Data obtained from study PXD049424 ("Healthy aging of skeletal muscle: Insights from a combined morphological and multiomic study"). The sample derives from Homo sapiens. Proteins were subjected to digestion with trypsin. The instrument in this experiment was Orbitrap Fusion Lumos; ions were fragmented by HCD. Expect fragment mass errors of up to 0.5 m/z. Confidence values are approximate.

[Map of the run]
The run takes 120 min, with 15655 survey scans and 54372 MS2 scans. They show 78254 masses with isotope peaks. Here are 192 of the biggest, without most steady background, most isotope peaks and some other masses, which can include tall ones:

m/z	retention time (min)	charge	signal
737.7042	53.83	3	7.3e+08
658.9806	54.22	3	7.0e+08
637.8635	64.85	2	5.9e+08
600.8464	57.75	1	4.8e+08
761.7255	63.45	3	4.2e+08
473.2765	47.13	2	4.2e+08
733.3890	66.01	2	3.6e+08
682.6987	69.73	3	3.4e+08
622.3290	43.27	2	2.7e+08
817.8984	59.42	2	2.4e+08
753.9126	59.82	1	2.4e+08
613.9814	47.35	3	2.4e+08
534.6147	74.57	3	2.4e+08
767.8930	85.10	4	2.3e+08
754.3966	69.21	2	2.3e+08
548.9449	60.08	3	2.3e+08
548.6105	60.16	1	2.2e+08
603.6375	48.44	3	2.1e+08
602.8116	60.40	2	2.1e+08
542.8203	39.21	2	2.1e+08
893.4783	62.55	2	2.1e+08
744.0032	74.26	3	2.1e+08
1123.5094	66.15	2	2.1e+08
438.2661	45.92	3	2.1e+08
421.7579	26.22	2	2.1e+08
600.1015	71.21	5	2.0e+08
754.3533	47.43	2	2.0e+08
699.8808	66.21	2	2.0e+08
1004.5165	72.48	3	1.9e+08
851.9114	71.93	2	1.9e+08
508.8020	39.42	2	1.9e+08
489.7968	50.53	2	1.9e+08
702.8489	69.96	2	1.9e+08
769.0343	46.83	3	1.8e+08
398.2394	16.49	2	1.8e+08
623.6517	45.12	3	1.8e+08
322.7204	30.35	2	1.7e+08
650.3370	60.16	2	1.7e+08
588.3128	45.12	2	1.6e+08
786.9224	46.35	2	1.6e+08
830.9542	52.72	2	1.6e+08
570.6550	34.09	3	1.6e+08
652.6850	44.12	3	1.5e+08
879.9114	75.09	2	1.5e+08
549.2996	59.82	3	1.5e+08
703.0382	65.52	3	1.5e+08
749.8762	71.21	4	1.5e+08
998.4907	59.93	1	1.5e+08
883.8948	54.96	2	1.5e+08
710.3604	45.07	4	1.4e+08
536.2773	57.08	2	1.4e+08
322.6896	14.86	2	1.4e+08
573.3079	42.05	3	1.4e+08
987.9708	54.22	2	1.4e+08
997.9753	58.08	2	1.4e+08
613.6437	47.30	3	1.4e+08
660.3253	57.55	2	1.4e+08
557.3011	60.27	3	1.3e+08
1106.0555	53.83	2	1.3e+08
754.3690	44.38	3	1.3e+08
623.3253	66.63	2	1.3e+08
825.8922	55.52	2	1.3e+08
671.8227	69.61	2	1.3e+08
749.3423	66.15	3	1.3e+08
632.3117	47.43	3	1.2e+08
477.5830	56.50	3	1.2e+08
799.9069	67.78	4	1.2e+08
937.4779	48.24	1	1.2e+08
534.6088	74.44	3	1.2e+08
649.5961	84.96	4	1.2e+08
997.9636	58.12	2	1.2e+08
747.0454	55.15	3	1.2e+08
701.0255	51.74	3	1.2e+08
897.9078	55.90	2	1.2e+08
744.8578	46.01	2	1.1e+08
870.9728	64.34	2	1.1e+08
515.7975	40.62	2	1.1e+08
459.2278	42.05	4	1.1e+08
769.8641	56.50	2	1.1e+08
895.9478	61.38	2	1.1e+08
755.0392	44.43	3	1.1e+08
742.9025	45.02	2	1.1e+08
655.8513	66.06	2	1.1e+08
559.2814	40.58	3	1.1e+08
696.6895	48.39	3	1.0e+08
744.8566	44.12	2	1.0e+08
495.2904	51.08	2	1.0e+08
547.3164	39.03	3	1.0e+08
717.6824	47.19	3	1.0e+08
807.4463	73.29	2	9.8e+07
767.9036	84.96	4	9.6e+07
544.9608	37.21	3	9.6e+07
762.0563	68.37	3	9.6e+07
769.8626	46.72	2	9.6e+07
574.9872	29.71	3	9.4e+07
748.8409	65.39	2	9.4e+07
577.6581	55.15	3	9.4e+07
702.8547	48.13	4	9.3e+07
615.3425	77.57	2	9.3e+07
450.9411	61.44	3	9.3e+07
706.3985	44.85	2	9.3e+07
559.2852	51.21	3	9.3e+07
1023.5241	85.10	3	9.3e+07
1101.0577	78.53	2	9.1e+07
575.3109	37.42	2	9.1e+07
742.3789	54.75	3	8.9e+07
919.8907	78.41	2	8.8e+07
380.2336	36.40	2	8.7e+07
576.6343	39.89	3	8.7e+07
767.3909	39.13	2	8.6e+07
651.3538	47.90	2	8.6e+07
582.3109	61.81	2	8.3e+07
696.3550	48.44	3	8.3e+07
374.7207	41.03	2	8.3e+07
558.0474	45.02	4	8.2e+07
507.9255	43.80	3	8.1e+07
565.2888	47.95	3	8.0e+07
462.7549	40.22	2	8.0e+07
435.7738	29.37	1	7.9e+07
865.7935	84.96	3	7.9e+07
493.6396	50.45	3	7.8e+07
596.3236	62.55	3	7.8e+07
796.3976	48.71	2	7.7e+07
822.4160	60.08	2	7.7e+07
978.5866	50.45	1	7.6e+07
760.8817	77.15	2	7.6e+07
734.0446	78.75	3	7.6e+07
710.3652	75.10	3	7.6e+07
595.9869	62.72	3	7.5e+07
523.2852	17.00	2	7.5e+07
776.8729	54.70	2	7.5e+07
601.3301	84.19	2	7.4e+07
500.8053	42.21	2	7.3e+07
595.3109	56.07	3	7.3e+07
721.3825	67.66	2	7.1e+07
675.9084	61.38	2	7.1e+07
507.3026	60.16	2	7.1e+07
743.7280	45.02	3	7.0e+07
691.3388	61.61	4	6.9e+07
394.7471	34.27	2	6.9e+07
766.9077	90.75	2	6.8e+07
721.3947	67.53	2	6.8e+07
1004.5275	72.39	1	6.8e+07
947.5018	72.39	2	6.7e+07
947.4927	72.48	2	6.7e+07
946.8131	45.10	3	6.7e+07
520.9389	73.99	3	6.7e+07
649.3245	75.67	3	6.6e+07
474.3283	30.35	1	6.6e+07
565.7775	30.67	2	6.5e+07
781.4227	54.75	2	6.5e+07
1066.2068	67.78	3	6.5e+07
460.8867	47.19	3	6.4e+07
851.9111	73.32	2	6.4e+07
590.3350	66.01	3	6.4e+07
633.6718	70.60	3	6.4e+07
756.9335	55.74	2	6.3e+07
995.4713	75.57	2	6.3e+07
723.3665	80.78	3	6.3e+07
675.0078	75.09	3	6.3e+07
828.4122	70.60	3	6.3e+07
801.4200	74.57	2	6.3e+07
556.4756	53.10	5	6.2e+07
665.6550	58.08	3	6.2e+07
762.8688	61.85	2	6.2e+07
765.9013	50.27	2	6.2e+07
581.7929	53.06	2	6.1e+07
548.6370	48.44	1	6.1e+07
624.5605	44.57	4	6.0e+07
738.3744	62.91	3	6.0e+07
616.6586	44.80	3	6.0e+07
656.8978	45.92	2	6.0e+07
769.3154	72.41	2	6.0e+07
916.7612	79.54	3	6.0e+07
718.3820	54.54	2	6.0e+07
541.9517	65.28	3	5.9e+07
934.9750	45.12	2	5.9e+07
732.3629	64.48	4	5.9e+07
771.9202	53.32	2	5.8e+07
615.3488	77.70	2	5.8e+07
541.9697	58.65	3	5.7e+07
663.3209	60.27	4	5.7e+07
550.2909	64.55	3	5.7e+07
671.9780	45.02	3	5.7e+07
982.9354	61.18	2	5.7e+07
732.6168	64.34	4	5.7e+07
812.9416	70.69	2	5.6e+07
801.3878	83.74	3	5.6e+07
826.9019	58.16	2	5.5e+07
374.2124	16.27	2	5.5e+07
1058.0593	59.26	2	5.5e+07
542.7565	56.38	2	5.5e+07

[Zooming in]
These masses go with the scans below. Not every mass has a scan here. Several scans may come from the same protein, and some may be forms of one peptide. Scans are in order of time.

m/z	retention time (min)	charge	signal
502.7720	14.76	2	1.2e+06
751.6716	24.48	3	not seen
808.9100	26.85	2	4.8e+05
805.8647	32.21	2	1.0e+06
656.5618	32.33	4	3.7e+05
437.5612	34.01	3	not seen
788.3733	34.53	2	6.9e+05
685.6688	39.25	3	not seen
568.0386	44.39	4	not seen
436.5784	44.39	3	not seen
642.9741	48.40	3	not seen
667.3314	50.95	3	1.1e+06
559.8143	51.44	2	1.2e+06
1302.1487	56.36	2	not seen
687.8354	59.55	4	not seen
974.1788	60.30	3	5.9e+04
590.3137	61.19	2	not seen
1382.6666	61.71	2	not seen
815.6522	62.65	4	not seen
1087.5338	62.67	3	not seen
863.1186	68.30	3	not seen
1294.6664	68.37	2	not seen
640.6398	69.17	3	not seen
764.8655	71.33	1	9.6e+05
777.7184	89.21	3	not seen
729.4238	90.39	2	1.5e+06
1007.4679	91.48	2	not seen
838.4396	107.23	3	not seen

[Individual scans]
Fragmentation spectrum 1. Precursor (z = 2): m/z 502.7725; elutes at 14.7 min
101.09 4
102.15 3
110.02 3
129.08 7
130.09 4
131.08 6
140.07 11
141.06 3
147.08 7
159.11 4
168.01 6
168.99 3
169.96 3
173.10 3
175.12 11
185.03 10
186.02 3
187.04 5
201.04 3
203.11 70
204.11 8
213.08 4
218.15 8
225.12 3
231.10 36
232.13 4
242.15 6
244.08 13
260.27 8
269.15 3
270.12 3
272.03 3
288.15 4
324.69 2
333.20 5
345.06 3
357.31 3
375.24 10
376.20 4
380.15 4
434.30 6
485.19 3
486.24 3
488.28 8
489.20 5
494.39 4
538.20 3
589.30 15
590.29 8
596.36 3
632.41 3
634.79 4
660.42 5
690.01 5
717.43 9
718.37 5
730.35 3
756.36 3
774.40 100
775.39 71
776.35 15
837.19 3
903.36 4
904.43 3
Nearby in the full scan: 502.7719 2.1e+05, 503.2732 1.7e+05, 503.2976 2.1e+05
Leading candidate: TEGGATLTVR, probability 0.99
From: Myosin-8 (MYH8, P13535)
Fragment assignments: [(774.40, "y8"), (203.11, "a2"), (231.10, "b2"), (589.30, "y5"), (175.12, "y1"), (375.24, "y3"), (717.43, "y7"), (488.28, "y4"), (260.27, "a3"), (660.42, "y6"), (718.37, "y7 M+1"), (213.08, "b2-H2O"), (288.15, "b3"), (376.20, "y3 M+1"), (357.31, "y3-H2O"), (756.36, "y8-H2O"), (345.06, "b4")]

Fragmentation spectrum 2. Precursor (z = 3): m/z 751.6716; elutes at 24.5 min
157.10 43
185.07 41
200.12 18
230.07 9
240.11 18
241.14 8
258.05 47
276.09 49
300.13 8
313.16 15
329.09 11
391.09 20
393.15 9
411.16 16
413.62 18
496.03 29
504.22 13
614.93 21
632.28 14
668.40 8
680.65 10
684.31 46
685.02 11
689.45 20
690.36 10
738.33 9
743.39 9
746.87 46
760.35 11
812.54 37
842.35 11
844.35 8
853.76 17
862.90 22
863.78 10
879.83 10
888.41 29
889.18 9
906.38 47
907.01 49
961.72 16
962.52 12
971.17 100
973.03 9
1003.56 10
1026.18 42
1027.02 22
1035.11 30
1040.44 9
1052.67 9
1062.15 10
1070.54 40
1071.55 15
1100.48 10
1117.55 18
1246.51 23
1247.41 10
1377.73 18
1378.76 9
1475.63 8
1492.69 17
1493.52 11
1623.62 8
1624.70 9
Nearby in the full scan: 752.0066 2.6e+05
Leading candidate: LAQESTMDMENDKQQLDEK, probability 0.99
From: Myosin-8 (MYH8, P13535)
Fragment assignments: [(971.17, "y16++"), (276.09, "y2"), (258.05, "y2-H2O"), (906.38, "y15++"), (746.87, "y12++"), (157.10, "a2"), (185.07, "b2"), (1070.54, "y18++"), (812.54, "y13++"), (1035.11, "y17++"), (888.41, "y7"), (1246.51, "y10"), (862.90, "y14++"), (614.93, "y10-H2O++"), (689.45, "y11++"), (391.09, "y3"), (1117.55, "y9"), (1492.69, "y12"), (313.16, "b3"), (632.28, "y5"), (504.22, "y4"), (760.35, "y6"), (1100.48, "y9-NH3"), (1003.56, "y8"), (1247.41, "y10 M+1"), (743.39, "y6-NH3 or b7-H2O"), (1624.70, "y13 M+1"), (1623.62, "y13")]

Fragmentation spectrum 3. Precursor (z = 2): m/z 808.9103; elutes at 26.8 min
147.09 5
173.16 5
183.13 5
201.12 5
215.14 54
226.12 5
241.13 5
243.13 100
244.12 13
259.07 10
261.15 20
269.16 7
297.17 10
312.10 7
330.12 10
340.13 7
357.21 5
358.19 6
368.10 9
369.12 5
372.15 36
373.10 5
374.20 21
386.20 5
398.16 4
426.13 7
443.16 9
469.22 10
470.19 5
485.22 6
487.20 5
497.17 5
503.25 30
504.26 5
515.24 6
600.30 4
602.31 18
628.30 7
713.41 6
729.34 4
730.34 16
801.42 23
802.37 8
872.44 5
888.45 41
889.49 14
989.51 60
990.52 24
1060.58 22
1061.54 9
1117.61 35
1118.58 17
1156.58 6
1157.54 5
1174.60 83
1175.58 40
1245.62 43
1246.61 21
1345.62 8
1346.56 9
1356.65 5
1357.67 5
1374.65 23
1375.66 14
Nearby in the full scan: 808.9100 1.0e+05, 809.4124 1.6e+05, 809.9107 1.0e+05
Leading candidate: LEEAGGATSAQVELNK, probability 0.99
From: Myosin-8 (MYH8, P13535)
Fragment assignments: [(243.13, "b2"), (1174.60, "y12"), (989.51, "y9"), (215.14, "a2"), (1245.62, "y13"), (888.45, "y8"), (1175.58, "y12 M+1"), (372.15, "b3"), (1117.61, "y11"), (503.25, "y4"), (990.52, "y9 M+1"), (1374.65, "y14"), (801.42, "y7"), (1060.58, "y10"), (374.20, "y3"), (1246.61, "y13 M+1"), (261.15, "y2"), (602.31, "y5"), (1118.58, "y11 M+1"), (730.34, "y6"), (1375.66, "y14 M+1"), (889.49, "y8 M+1"), (443.16, "b4"), (1061.54, "y10 M+1"), (802.37, "y7 M+1"), (628.30, "b7"), (426.13, "b4-NH3"), (485.22, "y4-H2O"), (713.41, "y6-NH3"), (1156.58, "y12-H2O"), (373.10, "b3 M+1"), (147.09, "y1"), (226.12, "b2-NH3"), (504.26, "y4 M+1"), (357.21, "y3-NH3"), (600.30, "a7"), (729.34, "b8")]

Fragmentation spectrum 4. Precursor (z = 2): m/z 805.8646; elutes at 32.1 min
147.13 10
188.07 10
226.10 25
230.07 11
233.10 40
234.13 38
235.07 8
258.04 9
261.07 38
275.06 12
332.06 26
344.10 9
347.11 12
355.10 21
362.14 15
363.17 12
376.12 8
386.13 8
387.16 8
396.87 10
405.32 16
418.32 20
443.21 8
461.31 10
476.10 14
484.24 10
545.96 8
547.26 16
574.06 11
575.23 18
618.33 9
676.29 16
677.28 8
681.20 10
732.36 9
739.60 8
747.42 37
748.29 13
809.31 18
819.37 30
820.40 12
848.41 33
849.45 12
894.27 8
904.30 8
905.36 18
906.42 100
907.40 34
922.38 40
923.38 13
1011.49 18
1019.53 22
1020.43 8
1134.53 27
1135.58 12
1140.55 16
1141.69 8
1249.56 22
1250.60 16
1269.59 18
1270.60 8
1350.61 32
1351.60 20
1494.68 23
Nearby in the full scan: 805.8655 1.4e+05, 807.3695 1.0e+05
Leading candidate: METDDLSSNAEAISK, probability 0.99
From: Myosin-8 (MYH8, P13535)
Fragment assignments: [(906.42, "y9"), (233.10, "a2"), (261.07, "b2"), (234.13, "y2"), (907.40, "y9 M+1"), (1350.61, "y13"), (819.37, "y8"), (1134.53, "y11"), (1249.56, "y12"), (1019.53, "y10"), (418.32, "y4"), (1351.60, "y13 M+1"), (676.29, "y13++"), (1250.60, "y12 M+1"), (547.26, "y5"), (362.14, "b3"), (347.11, "y3"), (820.40, "y8 M+1"), (1135.58, "y11 M+1"), (574.06, "b5-H2O"), (147.13, "y1"), (618.33, "y6"), (732.36, "y7"), (344.10, "b3-H2O"), (1020.43, "y10 M+1")]

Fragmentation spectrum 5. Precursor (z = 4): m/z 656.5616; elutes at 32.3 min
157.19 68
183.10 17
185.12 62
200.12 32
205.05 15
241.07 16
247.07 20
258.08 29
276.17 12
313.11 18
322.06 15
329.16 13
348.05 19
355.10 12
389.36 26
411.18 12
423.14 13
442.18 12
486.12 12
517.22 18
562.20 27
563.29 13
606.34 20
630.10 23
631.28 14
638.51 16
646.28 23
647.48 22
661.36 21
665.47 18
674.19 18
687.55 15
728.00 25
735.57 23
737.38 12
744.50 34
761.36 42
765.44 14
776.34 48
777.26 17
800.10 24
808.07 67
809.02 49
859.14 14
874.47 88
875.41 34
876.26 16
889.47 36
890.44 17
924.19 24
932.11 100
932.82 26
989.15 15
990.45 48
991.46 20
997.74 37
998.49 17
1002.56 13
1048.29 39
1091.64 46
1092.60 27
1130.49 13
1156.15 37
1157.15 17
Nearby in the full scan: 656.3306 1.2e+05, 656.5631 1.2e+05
Compared with scan 2, the neutral mass is about 370.22 Da heavier. The peaks in common include that scan's b2, b3 and y2. Moved by the same mass, divided by the ion's charge: that scan's y4 to 874.47 (y7 here), y5 to 1002.56 (y8 here), y6 to 1130.49 (y9 here), y13++ to 997.74 (y16++ here), y14++ to 1048.29 (y17++ here).
Leading candidate: LAQESTMDMENDKQQLDEKLEK, probability 0.99
From: Myosin-8 (MYH8, P13535)
Fragment assignments: [(932.11, "y15++ or b16++"), (874.47, "y7"), (157.19, "a2"), (185.12, "b2"), (1091.64, "y18++"), (761.36, "y6 or b7"), (1048.29, "y17++"), (1156.15, "y19++"), (997.74, "y16++"), (744.50, "y12++"), (389.36, "y3"), (735.57, "y12-H2O++"), (646.28, "y5"), (313.11, "b3"), (517.22, "y4"), (665.47, "y16+++"), (687.55, "y11++"), (1130.49, "y9"), (1002.56, "y8"), (276.17, "y2"), (442.18, "b4")]

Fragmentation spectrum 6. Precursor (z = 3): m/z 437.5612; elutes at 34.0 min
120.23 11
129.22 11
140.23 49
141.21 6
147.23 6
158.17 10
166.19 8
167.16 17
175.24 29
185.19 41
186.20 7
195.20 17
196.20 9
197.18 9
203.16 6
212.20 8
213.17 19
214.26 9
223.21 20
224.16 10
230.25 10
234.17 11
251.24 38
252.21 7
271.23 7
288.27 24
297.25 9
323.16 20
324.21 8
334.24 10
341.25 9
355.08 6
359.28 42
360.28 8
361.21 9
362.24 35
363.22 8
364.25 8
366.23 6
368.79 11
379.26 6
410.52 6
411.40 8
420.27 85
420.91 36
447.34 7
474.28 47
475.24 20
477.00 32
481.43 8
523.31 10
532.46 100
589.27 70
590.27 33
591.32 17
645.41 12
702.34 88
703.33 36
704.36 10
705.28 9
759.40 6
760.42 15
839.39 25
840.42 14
Leading candidate: ETQLHLDDALR, probability 0.99
From: Myosin-8 (MYH8, P13535)
Fragment assignments: [(702.34, "y6"), (420.27, "y7++"), (589.27, "y5"), (474.28, "y4"), (359.28, "y3"), (703.33, "y6 M+1"), (590.27, "y5 M+1"), (477.00, "y8++ or b8++"), (175.24, "y1"), (839.39, "y7"), (288.27, "y2"), (475.24, "y4 M+1"), (213.17, "b2-H2O"), (840.42, "y7 M+1"), (158.17, "y1-NH3"), (341.25, "y3-H2O or b3-H2O"), (360.28, "y3 M+1"), (271.23, "y2-NH3"), (203.16, "a2")]

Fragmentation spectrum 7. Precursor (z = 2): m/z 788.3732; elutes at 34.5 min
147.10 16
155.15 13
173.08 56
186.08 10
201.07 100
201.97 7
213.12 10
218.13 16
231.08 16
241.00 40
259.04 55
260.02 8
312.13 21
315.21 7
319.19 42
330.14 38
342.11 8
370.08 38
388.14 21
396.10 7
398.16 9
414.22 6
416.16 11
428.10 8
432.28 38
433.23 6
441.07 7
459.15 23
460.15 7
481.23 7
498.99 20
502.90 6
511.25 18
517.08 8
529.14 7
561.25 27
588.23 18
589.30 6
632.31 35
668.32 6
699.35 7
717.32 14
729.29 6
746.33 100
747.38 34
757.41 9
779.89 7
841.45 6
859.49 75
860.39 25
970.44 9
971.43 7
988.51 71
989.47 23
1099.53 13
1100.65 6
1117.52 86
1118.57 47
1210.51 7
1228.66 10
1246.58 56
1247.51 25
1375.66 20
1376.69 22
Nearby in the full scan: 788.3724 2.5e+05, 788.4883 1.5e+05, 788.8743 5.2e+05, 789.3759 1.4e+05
Leading candidate: AEEEEEINAELTAK, probability 0.99
From: Myosin-8 (MYH8, P13535)
Fragment assignments: [(201.07, "b2"), (746.33, "y7"), (1117.52, "y10"), (859.49, "y8"), (988.51, "y9"), (1246.58, "y11"), (173.08, "a2"), (1118.57, "y10 M+1"), (319.19, "y3"), (432.28, "y4"), (330.14, "b3"), (632.31, "y6"), (747.38, "y7 M+1"), (561.25, "y5"), (1247.51, "y11 M+1"), (860.39, "y8 M+1"), (989.47, "y9 M+1"), (459.15, "b4"), (312.13, "b3-H2O"), (1375.66, "y12"), (588.23, "b5"), (218.13, "y2"), (147.10, "y1"), (717.32, "b6"), (1099.53, "y10-H2O"), (1228.66, "y11-H2O"), (970.44, "y9-H2O"), (699.35, "b6-H2O"), (441.07, "b4-H2O"), (460.15, "b4 M+1"), (414.22, "y4-H2O"), (589.30, "b5 M+1"), (841.45, "y8-H2O"), (1100.65, "y10-H2O M+1"), (729.29, "y7-NH3"), (433.23, "y4 M+1")]

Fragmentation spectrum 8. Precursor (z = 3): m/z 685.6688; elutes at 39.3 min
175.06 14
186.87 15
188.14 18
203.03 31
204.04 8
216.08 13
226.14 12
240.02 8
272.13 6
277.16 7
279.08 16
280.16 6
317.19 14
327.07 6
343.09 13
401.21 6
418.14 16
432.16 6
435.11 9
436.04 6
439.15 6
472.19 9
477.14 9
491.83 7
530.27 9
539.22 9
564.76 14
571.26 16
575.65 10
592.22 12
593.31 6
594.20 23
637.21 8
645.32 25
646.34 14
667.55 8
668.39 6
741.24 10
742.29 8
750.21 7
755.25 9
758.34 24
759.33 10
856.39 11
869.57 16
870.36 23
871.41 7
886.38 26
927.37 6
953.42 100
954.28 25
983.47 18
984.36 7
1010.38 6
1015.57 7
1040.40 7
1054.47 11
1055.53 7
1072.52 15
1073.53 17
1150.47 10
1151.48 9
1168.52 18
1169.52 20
Leading candidate: KHADSMAELGEQIDNLQR, probability 0.99
From: Myosin-8 (MYH8, P13535)
Fragment assignments: [(886.38, "y7"), (645.32, "y5"), (758.34, "y6"), (870.36, "b8"), (1169.52, "b11"), (983.47, "b9"), (1072.52, "y9"), (175.06, "y1"), (1054.47, "y9-H2O"), (759.33, "y6 M+1"), (741.24, "b7"), (530.27, "y4"), (539.22, "b5"), (871.41, "b8 M+1"), (1040.40, "b10"), (1015.57, "y8"), (984.36, "b9 M+1")]

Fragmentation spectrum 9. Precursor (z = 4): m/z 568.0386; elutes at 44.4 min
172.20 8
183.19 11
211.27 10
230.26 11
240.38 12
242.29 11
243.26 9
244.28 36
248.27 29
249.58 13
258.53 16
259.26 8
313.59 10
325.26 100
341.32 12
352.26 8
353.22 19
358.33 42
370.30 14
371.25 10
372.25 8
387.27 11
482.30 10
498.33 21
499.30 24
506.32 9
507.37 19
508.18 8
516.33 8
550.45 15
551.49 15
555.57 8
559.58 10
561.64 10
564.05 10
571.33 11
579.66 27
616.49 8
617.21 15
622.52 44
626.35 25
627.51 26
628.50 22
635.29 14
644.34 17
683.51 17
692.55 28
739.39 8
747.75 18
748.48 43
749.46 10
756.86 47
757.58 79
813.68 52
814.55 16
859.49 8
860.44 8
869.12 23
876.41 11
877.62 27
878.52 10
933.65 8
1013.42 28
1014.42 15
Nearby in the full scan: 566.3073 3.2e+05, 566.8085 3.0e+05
Leading candidate: QASTQQIEELKHQLEEETK, probability 0.99
From: Myosin-8 (MYH8, P13535)
Fragment assignments: [(813.68, "y13++"), (756.86, "y12++"), (748.48, "y6"), (248.27, "y2"), (692.55, "y11++"), (877.62, "y14++"), (626.35, "b6-H2O"), (498.33, "b5-H2O"), (507.37, "y8++"), (644.34, "b6"), (635.29, "y5"), (370.30, "b4-H2O"), (183.19, "b2-NH3"), (876.41, "y7"), (571.33, "y9++"), (230.26, "y2-H2O"), (749.46, "y6 M+1"), (506.32, "y4"), (859.49, "y7-NH3"), (516.33, "b5"), (259.26, "a3"), (172.20, "a2"), (739.39, "b7-H2O")]

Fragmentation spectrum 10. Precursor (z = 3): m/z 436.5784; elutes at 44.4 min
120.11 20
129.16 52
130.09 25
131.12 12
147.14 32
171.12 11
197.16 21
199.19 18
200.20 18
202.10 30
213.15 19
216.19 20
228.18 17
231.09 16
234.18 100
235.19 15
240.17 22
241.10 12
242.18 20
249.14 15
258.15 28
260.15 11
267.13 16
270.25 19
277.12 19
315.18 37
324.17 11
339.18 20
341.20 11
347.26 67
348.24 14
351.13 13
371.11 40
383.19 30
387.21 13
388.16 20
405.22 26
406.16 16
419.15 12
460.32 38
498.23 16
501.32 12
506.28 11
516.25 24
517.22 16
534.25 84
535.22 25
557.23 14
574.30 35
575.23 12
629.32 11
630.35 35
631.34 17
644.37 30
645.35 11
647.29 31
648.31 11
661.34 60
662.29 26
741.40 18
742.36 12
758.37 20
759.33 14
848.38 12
Leading candidate: KEFEISNLISK, probability 0.99
From: Myosin-8 (MYH8, P13535)
Fragment assignments: [(234.18, "y2"), (534.25, "b4"), (347.26, "y3"), (661.34, "y6"), (129.16, "y1-H2O"), (460.32, "y4"), (315.18, "b5-H2O++"), (574.30, "y5"), (147.14, "y1"), (647.29, "b5"), (258.15, "b2"), (662.29, "y6 M+1"), (405.22, "b3"), (535.22, "b4 M+1"), (516.25, "b4-H2O"), (240.17, "b2-H2O"), (120.11, "imm(F)"), (388.16, "b3-NH3 or y7++"), (387.21, "b3-H2O"), (848.38, "b7"), (575.23, "y5 M+1"), (629.32, "b5-H2O"), (324.17, "b5++"), (648.31, "b5 M+1"), (506.28, "a4")]

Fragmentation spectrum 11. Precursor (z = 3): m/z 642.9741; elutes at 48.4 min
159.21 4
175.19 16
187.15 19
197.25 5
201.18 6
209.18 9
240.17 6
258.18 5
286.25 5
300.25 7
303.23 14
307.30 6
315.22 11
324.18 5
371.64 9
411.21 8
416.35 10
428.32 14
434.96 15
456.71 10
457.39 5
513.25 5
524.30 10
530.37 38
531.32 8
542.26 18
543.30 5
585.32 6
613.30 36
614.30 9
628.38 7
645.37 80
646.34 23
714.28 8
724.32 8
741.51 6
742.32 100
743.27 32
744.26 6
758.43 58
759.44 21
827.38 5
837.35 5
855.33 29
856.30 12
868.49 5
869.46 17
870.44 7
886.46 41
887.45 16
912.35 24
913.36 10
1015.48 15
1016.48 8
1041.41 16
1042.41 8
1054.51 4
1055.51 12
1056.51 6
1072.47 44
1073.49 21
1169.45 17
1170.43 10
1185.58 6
Relative to scan 8, this peptide measures about 128.08 Da lighter. Recurring here: scan 8's y1, y4, y5, y6, y7, y8 and y9. Moved by the same mass: that scan's b5 to 411.21 (b4 here), b7 to 613.30 (b6 here), b8 to 742.32 (b7 here), b9 to 855.33 (b8 here), b10 to 912.35 (b9 here).
Leading candidate: HADSMAELGEQIDNLQR, probability 0.99
From: Myosin-8 (MYH8, P13535)
Fragment assignments: [(742.32, "b7"), (645.37, "y5"), (758.43, "y6"), (1072.47, "y9"), (886.46, "y7"), (530.37, "y4"), (613.30, "b6"), (743.27, "b7 M+1"), (855.33, "b8"), (912.35, "b9"), (646.34, "y5 M+1"), (1073.49, "y9 M+1"), (759.44, "y6 M+1"), (542.26, "b5"), (1169.45, "b11"), (869.46, "y7-NH3"), (175.19, "y1"), (887.45, "y7 M+1"), (1041.41, "b10"), (1015.48, "y8"), (303.23, "y2"), (428.32, "b8++"), (856.30, "b8 M+1"), (1055.51, "y9-NH3"), (913.36, "b9 M+1"), (524.30, "b5-H2O"), (416.35, "y3"), (456.71, "b9++"), (1170.43, "b11 M+1"), (209.18, "b2"), (614.30, "b6 M+1"), (371.64, "b7++"), (531.32, "y4 M+1"), (724.32, "b7-H2O"), (1042.41, "b10 M+1"), (411.21, "b4"), (1016.48, "y8 M+1"), (714.28, "a7"), (628.38, "y5-NH3"), (870.44, "y7-NH3 M+1"), (307.30, "b6++"), (1056.51, "y9-NH3 M+1"), (1185.58, "y10"), (324.18, "b3"), (286.25, "y2-NH3"), (513.25, "y4-NH3"), (837.35, "b8-H2O"), (543.30, "b5 M+1"), (1054.51, "y9-H2O")]

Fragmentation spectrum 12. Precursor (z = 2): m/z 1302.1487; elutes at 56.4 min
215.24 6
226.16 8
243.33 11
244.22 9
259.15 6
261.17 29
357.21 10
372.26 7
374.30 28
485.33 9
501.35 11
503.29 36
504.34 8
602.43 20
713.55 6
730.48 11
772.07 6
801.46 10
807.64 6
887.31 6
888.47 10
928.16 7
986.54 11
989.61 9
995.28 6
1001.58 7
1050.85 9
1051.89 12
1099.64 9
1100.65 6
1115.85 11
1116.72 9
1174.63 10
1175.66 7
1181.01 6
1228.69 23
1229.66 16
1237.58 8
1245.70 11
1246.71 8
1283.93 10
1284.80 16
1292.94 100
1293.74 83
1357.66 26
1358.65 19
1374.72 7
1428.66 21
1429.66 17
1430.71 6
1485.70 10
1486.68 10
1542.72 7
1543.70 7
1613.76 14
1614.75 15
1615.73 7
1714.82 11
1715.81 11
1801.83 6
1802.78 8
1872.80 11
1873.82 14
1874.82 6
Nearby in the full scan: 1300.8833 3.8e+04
Leading candidate: ELEEISERLEEAGGATSAQVELNK with an M+1 precursor, probability 0.99
From: Myosin-8 (MYH8, P13535)
Fragment assignments: [(1292.94, "precursor-H2O++"), (503.29, "y4"), (261.17, "y2"), (374.30, "y3"), (1357.66, "b11"), (1228.69, "b10"), (1428.66, "b12"), (602.43, "y5"), (1358.65, "b11 M+1"), (1429.66, "b12 M+1"), (1229.66, "b10 M+1"), (1614.75, "b15 M+1"), (1873.82, "b18 M+1"), (1613.76, "b15"), (1051.89, "y20++"), (1872.80, "b18"), (501.35, "b4"), (986.54, "b8"), (1715.81, "b16 M+1"), (243.33, "b2"), (1245.70, "y13"), (730.48, "y6"), (1714.82, "b16"), (1485.70, "b13"), (801.46, "y7"), (357.21, "y3-NH3"), (1174.63, "y12"), (888.47, "y8"), (1486.68, "b13 M+1"), (485.33, "y4-H2O"), (989.61, "y9"), (1099.64, "b9"), (1246.71, "y13 M+1"), (226.16, "b2-NH3"), (504.34, "y4 M+1"), (1802.78, "b17 M+1"), (1175.66, "y12 M+1"), (1374.72, "y14"), (1542.72, "b14"), (1543.70, "b14 M+1"), (372.26, "b3"), (995.28, "y19++"), (1801.83, "b17"), (772.07, "b14++"), (807.64, "b15++"), (215.24, "a2"), (713.55, "y6-NH3"), (887.31, "y17++")]

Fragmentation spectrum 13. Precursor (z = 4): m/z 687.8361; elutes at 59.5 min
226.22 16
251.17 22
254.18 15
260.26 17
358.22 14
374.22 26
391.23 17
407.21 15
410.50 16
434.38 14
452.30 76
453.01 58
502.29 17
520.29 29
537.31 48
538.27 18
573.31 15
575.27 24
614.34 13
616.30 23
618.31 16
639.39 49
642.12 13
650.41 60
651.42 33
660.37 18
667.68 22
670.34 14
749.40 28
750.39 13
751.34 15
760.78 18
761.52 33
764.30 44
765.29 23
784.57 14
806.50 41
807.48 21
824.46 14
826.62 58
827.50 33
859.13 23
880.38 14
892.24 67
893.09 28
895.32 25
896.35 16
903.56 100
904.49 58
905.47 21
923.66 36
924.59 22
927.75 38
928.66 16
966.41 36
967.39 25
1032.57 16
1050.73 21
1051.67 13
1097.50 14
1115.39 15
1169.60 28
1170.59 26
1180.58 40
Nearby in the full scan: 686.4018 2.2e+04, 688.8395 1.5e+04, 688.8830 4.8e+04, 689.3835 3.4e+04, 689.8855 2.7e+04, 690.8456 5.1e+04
Leading candidate: YDKIEDMAMMTHLHEPGVLYNLK, probability 0.99
From: Myosin-8 (MYH8, P13535)
Fragment assignments: [(903.56, "y8"), (452.30, "y8++"), (892.24, "y15++"), (650.41, "y5"), (904.49, "y8 M+1"), (826.62, "y14++"), (537.31, "y4"), (764.30, "b6"), (806.50, "y7"), (927.75, "y16++"), (923.66, "b15++"), (966.41, "b8"), (651.42, "y5 M+1"), (520.29, "b4"), (1169.60, "y10"), (749.40, "y6"), (1170.59, "y10 M+1"), (374.22, "y3"), (895.32, "b7"), (967.39, "b8 M+1"), (765.29, "b6 M+1"), (859.13, "b14++"), (251.17, "a2"), (807.48, "y7 M+1"), (1050.73, "y18++"), (760.78, "y13++"), (538.27, "y4 M+1"), (502.29, "b4-H2O"), (260.26, "y2"), (1032.57, "y9"), (896.35, "b7 M+1"), (407.21, "b3"), (1097.50, "b9 or b19-H2O++"), (750.39, "y6 M+1"), (642.12, "y11++")]

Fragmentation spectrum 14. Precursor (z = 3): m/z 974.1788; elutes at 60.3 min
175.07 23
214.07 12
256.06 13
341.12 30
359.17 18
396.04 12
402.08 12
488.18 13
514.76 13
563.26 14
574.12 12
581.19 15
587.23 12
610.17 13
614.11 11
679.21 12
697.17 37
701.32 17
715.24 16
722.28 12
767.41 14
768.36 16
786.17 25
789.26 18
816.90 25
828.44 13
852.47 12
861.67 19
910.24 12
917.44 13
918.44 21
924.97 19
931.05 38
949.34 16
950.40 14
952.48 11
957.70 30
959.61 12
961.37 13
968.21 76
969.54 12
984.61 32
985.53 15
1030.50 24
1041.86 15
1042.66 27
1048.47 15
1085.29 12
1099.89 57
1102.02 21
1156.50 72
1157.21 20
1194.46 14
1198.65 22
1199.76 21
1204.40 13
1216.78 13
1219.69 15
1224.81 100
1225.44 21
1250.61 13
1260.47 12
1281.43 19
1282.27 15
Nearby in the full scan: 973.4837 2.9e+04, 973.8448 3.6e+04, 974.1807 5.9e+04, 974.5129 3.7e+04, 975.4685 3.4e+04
Leading candidate: ETQLHLDDALRGQEDLKEQLAIVER with an M+1 precursor, probability 0.95
From: Myosin-8 (MYH8, P13535)
Fragment assignments: [(1224.81, "y21++"), (968.21, "precursor-H2O+++"), (1156.50, "y20++"), (1099.89, "y19++"), (931.05, "y24+++"), (984.61, "y17++"), (957.70, "y8"), (341.12, "b3-H2O"), (786.17, "y13++"), (816.90, "y21+++"), (175.07, "y1"), (1198.65, "y10"), (918.44, "b16++"), (1199.76, "y10 M+1"), (1281.43, "y22++"), (861.67, "b15++"), (359.17, "b3"), (949.34, "y16++"), (828.44, "y7"), (587.23, "y5"), (722.28, "b6 or y12++"), (852.47, "b15-H2O++"), (952.48, "b8")]

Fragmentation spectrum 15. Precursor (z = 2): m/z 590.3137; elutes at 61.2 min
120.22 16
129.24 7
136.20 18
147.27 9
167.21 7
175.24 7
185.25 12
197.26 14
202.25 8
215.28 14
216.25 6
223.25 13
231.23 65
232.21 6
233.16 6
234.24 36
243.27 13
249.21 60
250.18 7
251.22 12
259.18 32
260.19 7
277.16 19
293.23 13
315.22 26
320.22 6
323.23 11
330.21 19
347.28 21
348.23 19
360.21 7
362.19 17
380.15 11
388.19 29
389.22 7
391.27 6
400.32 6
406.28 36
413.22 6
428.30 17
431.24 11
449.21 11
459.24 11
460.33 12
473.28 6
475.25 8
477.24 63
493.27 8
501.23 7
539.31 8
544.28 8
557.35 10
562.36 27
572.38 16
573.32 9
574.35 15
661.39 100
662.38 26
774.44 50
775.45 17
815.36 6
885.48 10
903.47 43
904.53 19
Compared with scan 10, this peptide measures about 128.10 Da lighter. Shared peaks include scan 10's y1, y2, y3, y4, y5 and y6. Shifted by that mass: scan 10's b3 to 277.16 (b2 here), b4 to 406.28 (b3 here).
Leading candidate: EFEISNLISK, probability 0.99
From: Myosin-8 (MYH8, P13535)
Fragment assignments: [(661.39, "y6"), (249.21, "a2"), (774.44, "y7"), (903.47, "y8"), (234.24, "y2"), (406.28, "b3"), (259.18, "b2-H2O"), (388.19, "b3-H2O"), (662.38, "y6 M+1"), (347.28, "y3"), (330.21, "y3-NH3"), (904.53, "y8 M+1"), (277.16, "b2"), (775.45, "y7 M+1"), (120.22, "imm(F)"), (574.35, "y5"), (460.33, "y4"), (557.35, "y5-NH3"), (885.48, "y8-H2O"), (147.27, "y1"), (389.22, "b3-H2O M+1"), (501.23, "b4-H2O"), (129.24, "y1-H2O"), (815.36, "b7-H2O")]

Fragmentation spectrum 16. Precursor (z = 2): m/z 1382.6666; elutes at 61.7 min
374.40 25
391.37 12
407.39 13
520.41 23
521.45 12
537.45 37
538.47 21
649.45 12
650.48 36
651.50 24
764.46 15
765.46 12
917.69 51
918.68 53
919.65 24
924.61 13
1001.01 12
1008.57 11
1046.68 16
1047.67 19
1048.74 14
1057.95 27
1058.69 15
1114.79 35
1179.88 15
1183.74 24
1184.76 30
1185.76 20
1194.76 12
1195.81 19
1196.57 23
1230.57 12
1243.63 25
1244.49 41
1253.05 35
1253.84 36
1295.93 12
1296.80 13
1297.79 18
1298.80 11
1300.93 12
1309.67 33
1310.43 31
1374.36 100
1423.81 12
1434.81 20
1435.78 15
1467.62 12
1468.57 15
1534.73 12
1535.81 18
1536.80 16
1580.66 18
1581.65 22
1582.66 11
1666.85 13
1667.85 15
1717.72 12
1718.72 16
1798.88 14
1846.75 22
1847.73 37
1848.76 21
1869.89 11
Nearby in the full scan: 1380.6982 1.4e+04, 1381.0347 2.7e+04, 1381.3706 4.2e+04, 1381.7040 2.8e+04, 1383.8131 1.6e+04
Against scan 13, the neutral mass is about 16.00 Da heavier. Recurring here: scan 13's b3, b4, b6, y3, y4 and y5. Moved by the same mass, divided by the ion's charge: that scan's y8 to 919.65, y10 to 1185.76, y18++ to 1058.69.
Leading candidate: YDKIEDMAMMTHLHEP[Oxidation]GVLYNLK, probability 0.99
From: Myosin-8 (MYH8, P13535)
Fragment assignments: [(537.45, "y4"), (650.48, "y5"), (1114.79, "b19++"), (1253.05, "b21++"), (1309.67, "b22++"), (374.40, "y3"), (1243.63, "y21++"), (919.65, "y8"), (520.41, "b4"), (1185.76, "y10"), (764.46, "b6"), (1179.88, "y20++"), (1058.69, "y18++"), (1667.85, "y14"), (1798.88, "y15"), (407.39, "b3"), (1001.01, "y17++"), (649.45, "b5"), (1298.80, "y11"), (1008.57, "b17++")]

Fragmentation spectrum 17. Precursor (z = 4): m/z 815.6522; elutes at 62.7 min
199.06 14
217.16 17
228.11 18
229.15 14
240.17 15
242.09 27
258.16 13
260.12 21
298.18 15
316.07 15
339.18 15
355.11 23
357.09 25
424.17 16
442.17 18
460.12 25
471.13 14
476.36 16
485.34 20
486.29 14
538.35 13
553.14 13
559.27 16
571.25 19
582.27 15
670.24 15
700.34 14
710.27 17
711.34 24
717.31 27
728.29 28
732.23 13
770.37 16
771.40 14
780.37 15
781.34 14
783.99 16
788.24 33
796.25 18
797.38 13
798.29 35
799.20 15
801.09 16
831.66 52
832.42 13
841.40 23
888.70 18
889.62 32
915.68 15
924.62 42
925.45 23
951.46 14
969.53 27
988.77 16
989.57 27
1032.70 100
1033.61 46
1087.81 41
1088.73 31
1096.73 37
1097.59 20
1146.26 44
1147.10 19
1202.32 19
Leading candidate: EKNDLQLQVQSEADSLADAEERC[Carbamidomethyl]EQLIK, probability 0.99
From: Myosin-8 (MYH8, P13535)
Fragment assignments: [(1032.70, "y18++"), (831.66, "y14++"), (1146.26, "y20++"), (924.62, "y16++"), (1096.73, "y19++"), (788.24, "y13++"), (728.29, "b6"), (969.53, "b8"), (711.34, "b6-NH3"), (355.11, "b3-NH3 or y3-H2O"), (841.40, "b7"), (260.12, "y2"), (485.34, "b8++"), (710.27, "b6-H2O"), (988.77, "y17++"), (240.17, "b2-H2O"), (582.27, "b5-H2O"), (951.46, "b8-H2O"), (700.34, "a6"), (258.16, "b2"), (538.35, "y8++")]

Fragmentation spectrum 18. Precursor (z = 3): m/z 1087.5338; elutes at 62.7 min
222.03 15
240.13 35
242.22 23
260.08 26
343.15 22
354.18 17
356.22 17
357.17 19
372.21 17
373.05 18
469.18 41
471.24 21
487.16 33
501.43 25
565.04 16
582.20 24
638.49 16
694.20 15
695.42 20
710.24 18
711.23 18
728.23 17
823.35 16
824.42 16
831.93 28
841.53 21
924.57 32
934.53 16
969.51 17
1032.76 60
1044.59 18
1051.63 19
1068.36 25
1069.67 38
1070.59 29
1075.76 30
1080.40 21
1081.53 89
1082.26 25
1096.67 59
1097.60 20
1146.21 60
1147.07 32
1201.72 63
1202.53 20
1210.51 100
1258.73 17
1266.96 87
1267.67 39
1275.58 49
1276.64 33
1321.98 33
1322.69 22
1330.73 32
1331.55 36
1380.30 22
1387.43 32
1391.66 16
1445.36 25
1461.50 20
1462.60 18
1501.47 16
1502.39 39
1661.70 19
Leading candidate: EKNDLQLQVQSEADSLADAEERC[Carbamidomethyl]EQLIK with an M+1 precursor, probability 0.95
From: Myosin-8 (MYH8, P13535)
Fragment assignments: [(1210.51, "y21++"), (1081.53, "precursor-H2O+++"), (1266.96, "y22++"), (1032.76, "y18++"), (1146.21, "y20++"), (1096.67, "y19++"), (1275.58, "y10"), (469.18, "b4-H2O"), (240.13, "b2-H2O"), (487.16, "b4"), (1276.64, "y10 M+1"), (924.57, "y16++"), (1387.43, "y24++"), (1330.73, "y23++"), (260.08, "y2"), (1068.36, "b9"), (501.43, "y4"), (582.20, "b5-H2O"), (242.22, "y2-H2O"), (1380.30, "b24++"), (841.53, "b7"), (1461.50, "y12"), (1051.63, "b9-NH3"), (1661.70, "y14"), (710.24, "b6-H2O"), (1462.60, "y12 M+1"), (373.05, "y3"), (356.22, "y3-NH3"), (372.21, "b3"), (728.23, "b6"), (969.51, "b8"), (354.18, "b3-H2O"), (824.42, "b7-NH3 or b22+++"), (823.35, "b7-H2O"), (638.49, "y10++")]

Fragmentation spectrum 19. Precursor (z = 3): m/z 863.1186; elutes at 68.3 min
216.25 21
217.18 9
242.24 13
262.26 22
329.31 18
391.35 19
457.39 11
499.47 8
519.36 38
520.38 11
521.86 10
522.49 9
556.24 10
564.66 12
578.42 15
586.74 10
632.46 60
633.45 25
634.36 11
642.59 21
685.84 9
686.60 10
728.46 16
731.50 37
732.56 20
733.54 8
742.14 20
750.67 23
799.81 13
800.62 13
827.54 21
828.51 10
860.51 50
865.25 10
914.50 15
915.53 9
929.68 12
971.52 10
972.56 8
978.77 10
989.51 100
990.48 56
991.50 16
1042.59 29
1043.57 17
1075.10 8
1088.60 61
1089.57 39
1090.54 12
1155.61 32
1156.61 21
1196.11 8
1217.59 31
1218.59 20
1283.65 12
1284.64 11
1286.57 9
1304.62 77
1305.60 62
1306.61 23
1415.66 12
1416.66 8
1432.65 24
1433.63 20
Leading candidate: KKLENDVSQLQSEVEEVIQESR, probability 0.90
From: Myosin-8 (MYH8, P13535)
Fragment assignments: [(989.51, "y8"), (1304.62, "y11"), (1305.60, "y11 M+1"), (1088.60, "y9"), (632.46, "y5"), (990.48, "y8 M+1"), (860.51, "y7"), (1089.57, "y9 M+1"), (519.36, "y4"), (731.50, "y6"), (1155.61, "b10"), (1217.59, "y10"), (1042.59, "b9"), (633.45, "y5 M+1"), (1432.65, "y12"), (750.67, "b13++"), (262.26, "y2"), (1156.61, "b10 M+1"), (827.54, "b7"), (642.59, "b11++"), (1218.59, "y10 M+1"), (732.56, "y6 M+1"), (1433.63, "y12 M+1"), (391.35, "y3"), (1043.57, "b9 M+1"), (728.46, "b6"), (578.42, "b10++"), (914.50, "b8"), (1283.65, "b11"), (520.38, "y4 M+1"), (1284.64, "b11 M+1"), (828.51, "b7 M+1"), (978.77, "b17++"), (971.52, "y8-H2O"), (521.86, "b9++"), (685.84, "b12++"), (915.53, "b8 M+1"), (499.47, "b4")]

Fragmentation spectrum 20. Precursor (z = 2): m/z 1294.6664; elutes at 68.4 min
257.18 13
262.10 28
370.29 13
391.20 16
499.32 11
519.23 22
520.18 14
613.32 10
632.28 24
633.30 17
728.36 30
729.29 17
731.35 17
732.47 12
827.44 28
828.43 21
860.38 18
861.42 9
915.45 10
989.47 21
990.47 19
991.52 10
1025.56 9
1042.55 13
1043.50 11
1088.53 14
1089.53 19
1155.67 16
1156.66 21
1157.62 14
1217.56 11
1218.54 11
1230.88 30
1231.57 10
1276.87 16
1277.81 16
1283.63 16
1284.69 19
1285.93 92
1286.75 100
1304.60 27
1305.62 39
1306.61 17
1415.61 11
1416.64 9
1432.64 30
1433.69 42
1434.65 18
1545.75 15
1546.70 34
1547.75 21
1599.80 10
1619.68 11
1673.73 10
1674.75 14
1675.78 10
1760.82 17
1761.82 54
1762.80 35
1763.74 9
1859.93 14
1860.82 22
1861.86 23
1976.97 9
Leading candidate: KKLENDVSQLQSEVEEVIQESR with an M+1 precursor, probability 0.60 or KKLENDVSQLQ[Deamidated]SEVEEVIQESR, probability 0.10 or KKLEN[Deamidated]DVSQLQSEVEEVIQESR, probability 0.05
From: Myosin-8 (MYH8, P13535), if the peptide is right
Fragment assignments, taking the likeliest candidate: [(728.36, "b6"), (1432.64, "y12"), (262.10, "y2"), (827.44, "b7"), (1304.60, "y11"), (632.28, "y5"), (519.23, "y4"), (989.47, "y8"), (860.38, "y7"), (1760.82, "y15"), (731.35, "y6"), (729.29, "b6 M+1"), (1155.67, "b10"), (1283.63, "b11"), (391.20, "y3"), (1545.75, "y13"), (1088.53, "y9"), (1859.93, "y16"), (1042.55, "b9"), (370.29, "b3"), (257.18, "b2"), (1415.61, "y12-NH3"), (1217.56, "y10"), (499.32, "b4"), (1043.50, "b9 M+1"), (613.32, "b5"), (1673.73, "y14"), (1025.56, "b9-NH3"), (861.42, "y7 M+1"), (1416.64, "y12-NH3 M+1")]

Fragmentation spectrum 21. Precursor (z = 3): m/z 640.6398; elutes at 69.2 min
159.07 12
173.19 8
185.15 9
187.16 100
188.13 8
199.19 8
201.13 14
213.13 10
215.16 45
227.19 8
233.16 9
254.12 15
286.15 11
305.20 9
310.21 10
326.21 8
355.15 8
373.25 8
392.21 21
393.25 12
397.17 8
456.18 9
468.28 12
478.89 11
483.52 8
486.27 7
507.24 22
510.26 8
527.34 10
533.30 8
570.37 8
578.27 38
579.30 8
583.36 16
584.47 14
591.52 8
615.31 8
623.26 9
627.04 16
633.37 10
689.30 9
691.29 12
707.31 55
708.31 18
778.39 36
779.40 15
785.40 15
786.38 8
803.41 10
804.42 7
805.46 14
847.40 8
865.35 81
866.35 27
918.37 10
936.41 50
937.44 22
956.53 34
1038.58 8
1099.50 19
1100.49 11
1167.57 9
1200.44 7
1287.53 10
Leading candidate: TLASLFSTYASAEADSSAK, probability 0.90
From: Myosin-8 (MYH8, P13535)
Fragment assignments: [(187.16, "a2"), (865.35, "y9"), (707.31, "y7"), (936.41, "y10"), (215.16, "b2"), (578.27, "y6"), (778.39, "y8"), (866.35, "y9 M+1"), (507.24, "y5"), (937.44, "y10 M+1"), (392.21, "y4"), (1099.50, "y11"), (708.31, "y7 M+1"), (254.12, "y5++"), (779.40, "y8 M+1"), (201.13, "y2-NH3"), (468.28, "b5-H2O"), (286.15, "b3"), (1100.49, "y11 M+1"), (633.37, "b6"), (803.41, "b8-H2O"), (1287.53, "y13"), (918.37, "y10-H2O"), (689.30, "y7-H2O"), (305.20, "y3"), (579.30, "y6 M+1"), (615.31, "b6-H2O"), (355.15, "b4-H2O"), (373.25, "b4"), (847.40, "y9-H2O"), (1200.44, "y12"), (486.27, "b5")]

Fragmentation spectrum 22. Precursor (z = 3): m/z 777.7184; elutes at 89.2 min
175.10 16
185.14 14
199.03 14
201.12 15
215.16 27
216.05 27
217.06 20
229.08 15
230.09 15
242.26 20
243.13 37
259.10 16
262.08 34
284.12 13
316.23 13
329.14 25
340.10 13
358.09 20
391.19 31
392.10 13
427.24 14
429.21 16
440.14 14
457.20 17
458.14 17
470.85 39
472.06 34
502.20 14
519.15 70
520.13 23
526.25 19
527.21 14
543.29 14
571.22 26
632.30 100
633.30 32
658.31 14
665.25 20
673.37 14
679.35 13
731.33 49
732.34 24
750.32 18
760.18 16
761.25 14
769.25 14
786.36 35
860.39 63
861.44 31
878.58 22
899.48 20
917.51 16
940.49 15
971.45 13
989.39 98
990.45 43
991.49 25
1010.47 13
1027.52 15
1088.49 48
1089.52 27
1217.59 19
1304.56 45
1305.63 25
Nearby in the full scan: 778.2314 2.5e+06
Relative to scan 19, this peptide measures about 256.20 Da lighter. Shared peaks include scan 19's y4, y5, y6, y7, y8, y9, y10 and y11. Shifted by that mass: scan 19's b4 to 243.13 (b2 here), b7 to 571.22 (b5 here), b8 to 658.31 (b6 here), b9 to 786.36 (b7 here), b10 to 899.48 (b8 here).
Leading candidate: LENDVSQLQSEVEEVIQESR, probability 0.99
From: Myosin-8 (MYH8, P13535)
Fragment assignments: [(632.30, "y5"), (989.39, "y8"), (519.15, "y4"), (860.39, "y7"), (731.33, "y6"), (1088.49, "y9"), (1304.56, "y11"), (990.45, "y8 M+1"), (243.13, "b2"), (786.36, "b7"), (262.08, "y2"), (633.30, "y5 M+1"), (391.19, "y3"), (861.44, "y7 M+1"), (1089.52, "y9 M+1"), (215.16, "a2"), (571.22, "b5"), (329.14, "a3"), (1305.63, "y11 M+1"), (732.34, "y6 M+1"), (520.13, "y4 M+1"), (899.48, "b8"), (1217.59, "y10"), (175.10, "y1"), (1027.52, "b9"), (658.31, "b6"), (502.20, "y4-NH3"), (769.25, "b7-NH3"), (340.10, "b3-NH3"), (1010.47, "b9-NH3"), (971.45, "y8-H2O or b17++")]

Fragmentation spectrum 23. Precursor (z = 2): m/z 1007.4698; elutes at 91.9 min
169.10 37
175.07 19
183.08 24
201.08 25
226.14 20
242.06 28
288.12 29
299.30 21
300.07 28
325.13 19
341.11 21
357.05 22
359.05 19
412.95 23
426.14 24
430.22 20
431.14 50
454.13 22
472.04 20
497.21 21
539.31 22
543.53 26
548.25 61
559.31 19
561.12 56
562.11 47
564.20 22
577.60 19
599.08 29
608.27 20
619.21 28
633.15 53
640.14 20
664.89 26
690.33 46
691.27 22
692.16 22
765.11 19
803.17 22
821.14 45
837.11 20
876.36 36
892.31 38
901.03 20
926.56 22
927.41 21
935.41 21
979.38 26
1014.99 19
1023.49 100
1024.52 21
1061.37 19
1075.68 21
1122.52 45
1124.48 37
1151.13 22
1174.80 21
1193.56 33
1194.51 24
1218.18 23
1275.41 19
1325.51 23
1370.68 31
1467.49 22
Leading candidate: [Acetyl]-SASSDAEMAVFGEAAPYLR, probability 0.99
From: Myosin-8 (MYH8, P13535)
Fragment assignments: [(1023.49, "y9"), (548.25, "y4"), (561.12, "b6"), (690.33, "y6"), (1122.52, "y10"), (821.14, "b8"), (892.31, "b9"), (876.36, "y8"), (1193.56, "y11"), (288.12, "y2 or b3"), (619.21, "y5"), (201.08, "b2"), (183.08, "b2-H2O"), (1194.51, "y11 M+1"), (357.05, "b4-H2O"), (803.17, "b8-H2O"), (691.27, "y6 M+1"), (1024.52, "y9 M+1"), (472.04, "b5-H2O"), (175.07, "y1")]

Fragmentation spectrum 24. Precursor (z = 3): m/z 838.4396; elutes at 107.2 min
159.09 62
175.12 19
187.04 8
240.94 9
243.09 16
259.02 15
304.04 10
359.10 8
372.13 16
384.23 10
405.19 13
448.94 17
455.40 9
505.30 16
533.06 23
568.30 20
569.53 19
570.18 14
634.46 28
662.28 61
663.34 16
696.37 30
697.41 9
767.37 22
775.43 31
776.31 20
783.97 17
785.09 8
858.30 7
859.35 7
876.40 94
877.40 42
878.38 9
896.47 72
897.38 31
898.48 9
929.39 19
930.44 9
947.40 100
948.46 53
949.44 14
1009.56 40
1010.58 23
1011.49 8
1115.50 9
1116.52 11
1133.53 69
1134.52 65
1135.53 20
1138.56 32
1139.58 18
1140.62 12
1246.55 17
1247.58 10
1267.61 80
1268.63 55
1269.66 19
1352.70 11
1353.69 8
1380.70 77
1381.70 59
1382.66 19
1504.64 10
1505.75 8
Leading candidate: RANLLQAEIEELWATLEQTER, probability 0.99
From: Myosin-8 (MYH8, P13535)
Fragment assignments: [(947.40, "y8"), (876.40, "y7"), (1267.61, "b11"), (1380.70, "b12"), (896.47, "b8"), (1133.53, "y9"), (159.09, "imm(W)"), (662.28, "y5"), (1381.70, "b12 M+1"), (1268.63, "b11 M+1"), (948.46, "y8 M+1"), (877.40, "y7 M+1"), (1009.56, "b9"), (1138.56, "b10"), (775.43, "y6"), (897.38, "b8 M+1"), (696.37, "b6"), (634.46, "b11++"), (1010.58, "b9 M+1"), (767.37, "b7"), (568.30, "b5"), (776.31, "y6 M+1"), (175.12, "y1"), (929.39, "y8-H2O"), (1139.58, "b10 M+1"), (1246.55, "y10"), (783.97, "b13++"), (448.94, "b8++"), (663.34, "y5 M+1"), (505.30, "b9++"), (570.18, "b10++"), (405.19, "y3"), (1116.52, "y9-NH3"), (384.23, "b7++"), (1247.58, "y10 M+1"), (1504.64, "y12"), (304.04, "y2"), (1115.50, "y9-H2O"), (697.41, "b6 M+1"), (1505.75, "y12 M+1"), (858.30, "y7-H2O")]

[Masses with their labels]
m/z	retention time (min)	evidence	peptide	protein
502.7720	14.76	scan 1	TEGGATLTVR	MYH8
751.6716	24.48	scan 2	LAQESTMDMENDKQQLDEK	MYH8
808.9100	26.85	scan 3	LEEAGGATSAQVELNK	MYH8
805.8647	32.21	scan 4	METDDLSSNAEAISK	MYH8
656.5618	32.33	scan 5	LAQESTMDMENDKQQLDEKLEK	MYH8
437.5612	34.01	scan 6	ETQLHLDDALR	MYH8
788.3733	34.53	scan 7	AEEEEEINAELTAK	MYH8
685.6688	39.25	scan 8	KHADSMAELGEQIDNLQR	MYH8
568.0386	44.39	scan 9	QASTQQIEELKHQLEEETK	MYH8
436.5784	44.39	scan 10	KEFEISNLISK	MYH8
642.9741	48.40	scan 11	HADSMAELGEQIDNLQR	MYH8
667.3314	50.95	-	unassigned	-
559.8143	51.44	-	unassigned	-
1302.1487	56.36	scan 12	ELEEISERLEEAGGATSAQVELNK with an M+1 precursor	MYH8
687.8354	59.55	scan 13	YDKIEDMAMMTHLHEPGVLYNLK	MYH8
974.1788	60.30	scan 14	ETQLHLDDALRGQEDLKEQLAIVER with an M+1 precursor	MYH8
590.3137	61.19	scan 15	EFEISNLISK	MYH8
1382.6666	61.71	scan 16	YDKIEDMAMMTHLHEP[Oxidation]GVLYNLK	MYH8
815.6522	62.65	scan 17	EKNDLQLQVQSEADSLADAEERC[Carbamidomethyl]EQLIK	MYH8
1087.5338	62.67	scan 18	EKNDLQLQVQSEADSLADAEERC[Carbamidomethyl]EQLIK with an M+1 precursor	MYH8
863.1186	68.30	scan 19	KKLENDVSQLQSEVEEVIQESR	MYH8
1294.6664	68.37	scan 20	KKLENDVSQLQSEVEEVIQESR with an M+1 precursor (uncertain)	MYH8, if the peptide is right
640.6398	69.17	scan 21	TLASLFSTYASAEADSSAK	MYH8
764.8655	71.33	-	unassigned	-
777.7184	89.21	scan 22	LENDVSQLQSEVEEVIQESR	MYH8
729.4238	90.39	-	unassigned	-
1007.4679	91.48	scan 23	[Acetyl]-SASSDAEMAVFGEAAPYLR	MYH8
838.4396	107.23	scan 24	RANLLQAEIEELWATLEQTER	MYH8

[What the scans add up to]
- Scans 1, 2, 3, 4, 5, 6, 7, 8, 9, 10, 11, 12, 13, 14, 15, 16, 17, 18, 19, 21, 22, 23 and 24: 21 peptides of Myosin-8 (MYH8, P13535). These scans cover residues 2-20, 66-75, 87-109, 619-637, 886-913, 929-942, 1064-1096, 1145-1168, 1198-1215, 1229-1243, 1309-1327, 1655-1700 and 1731-1752 of its 1937 residues. Scan 20 may belong here too.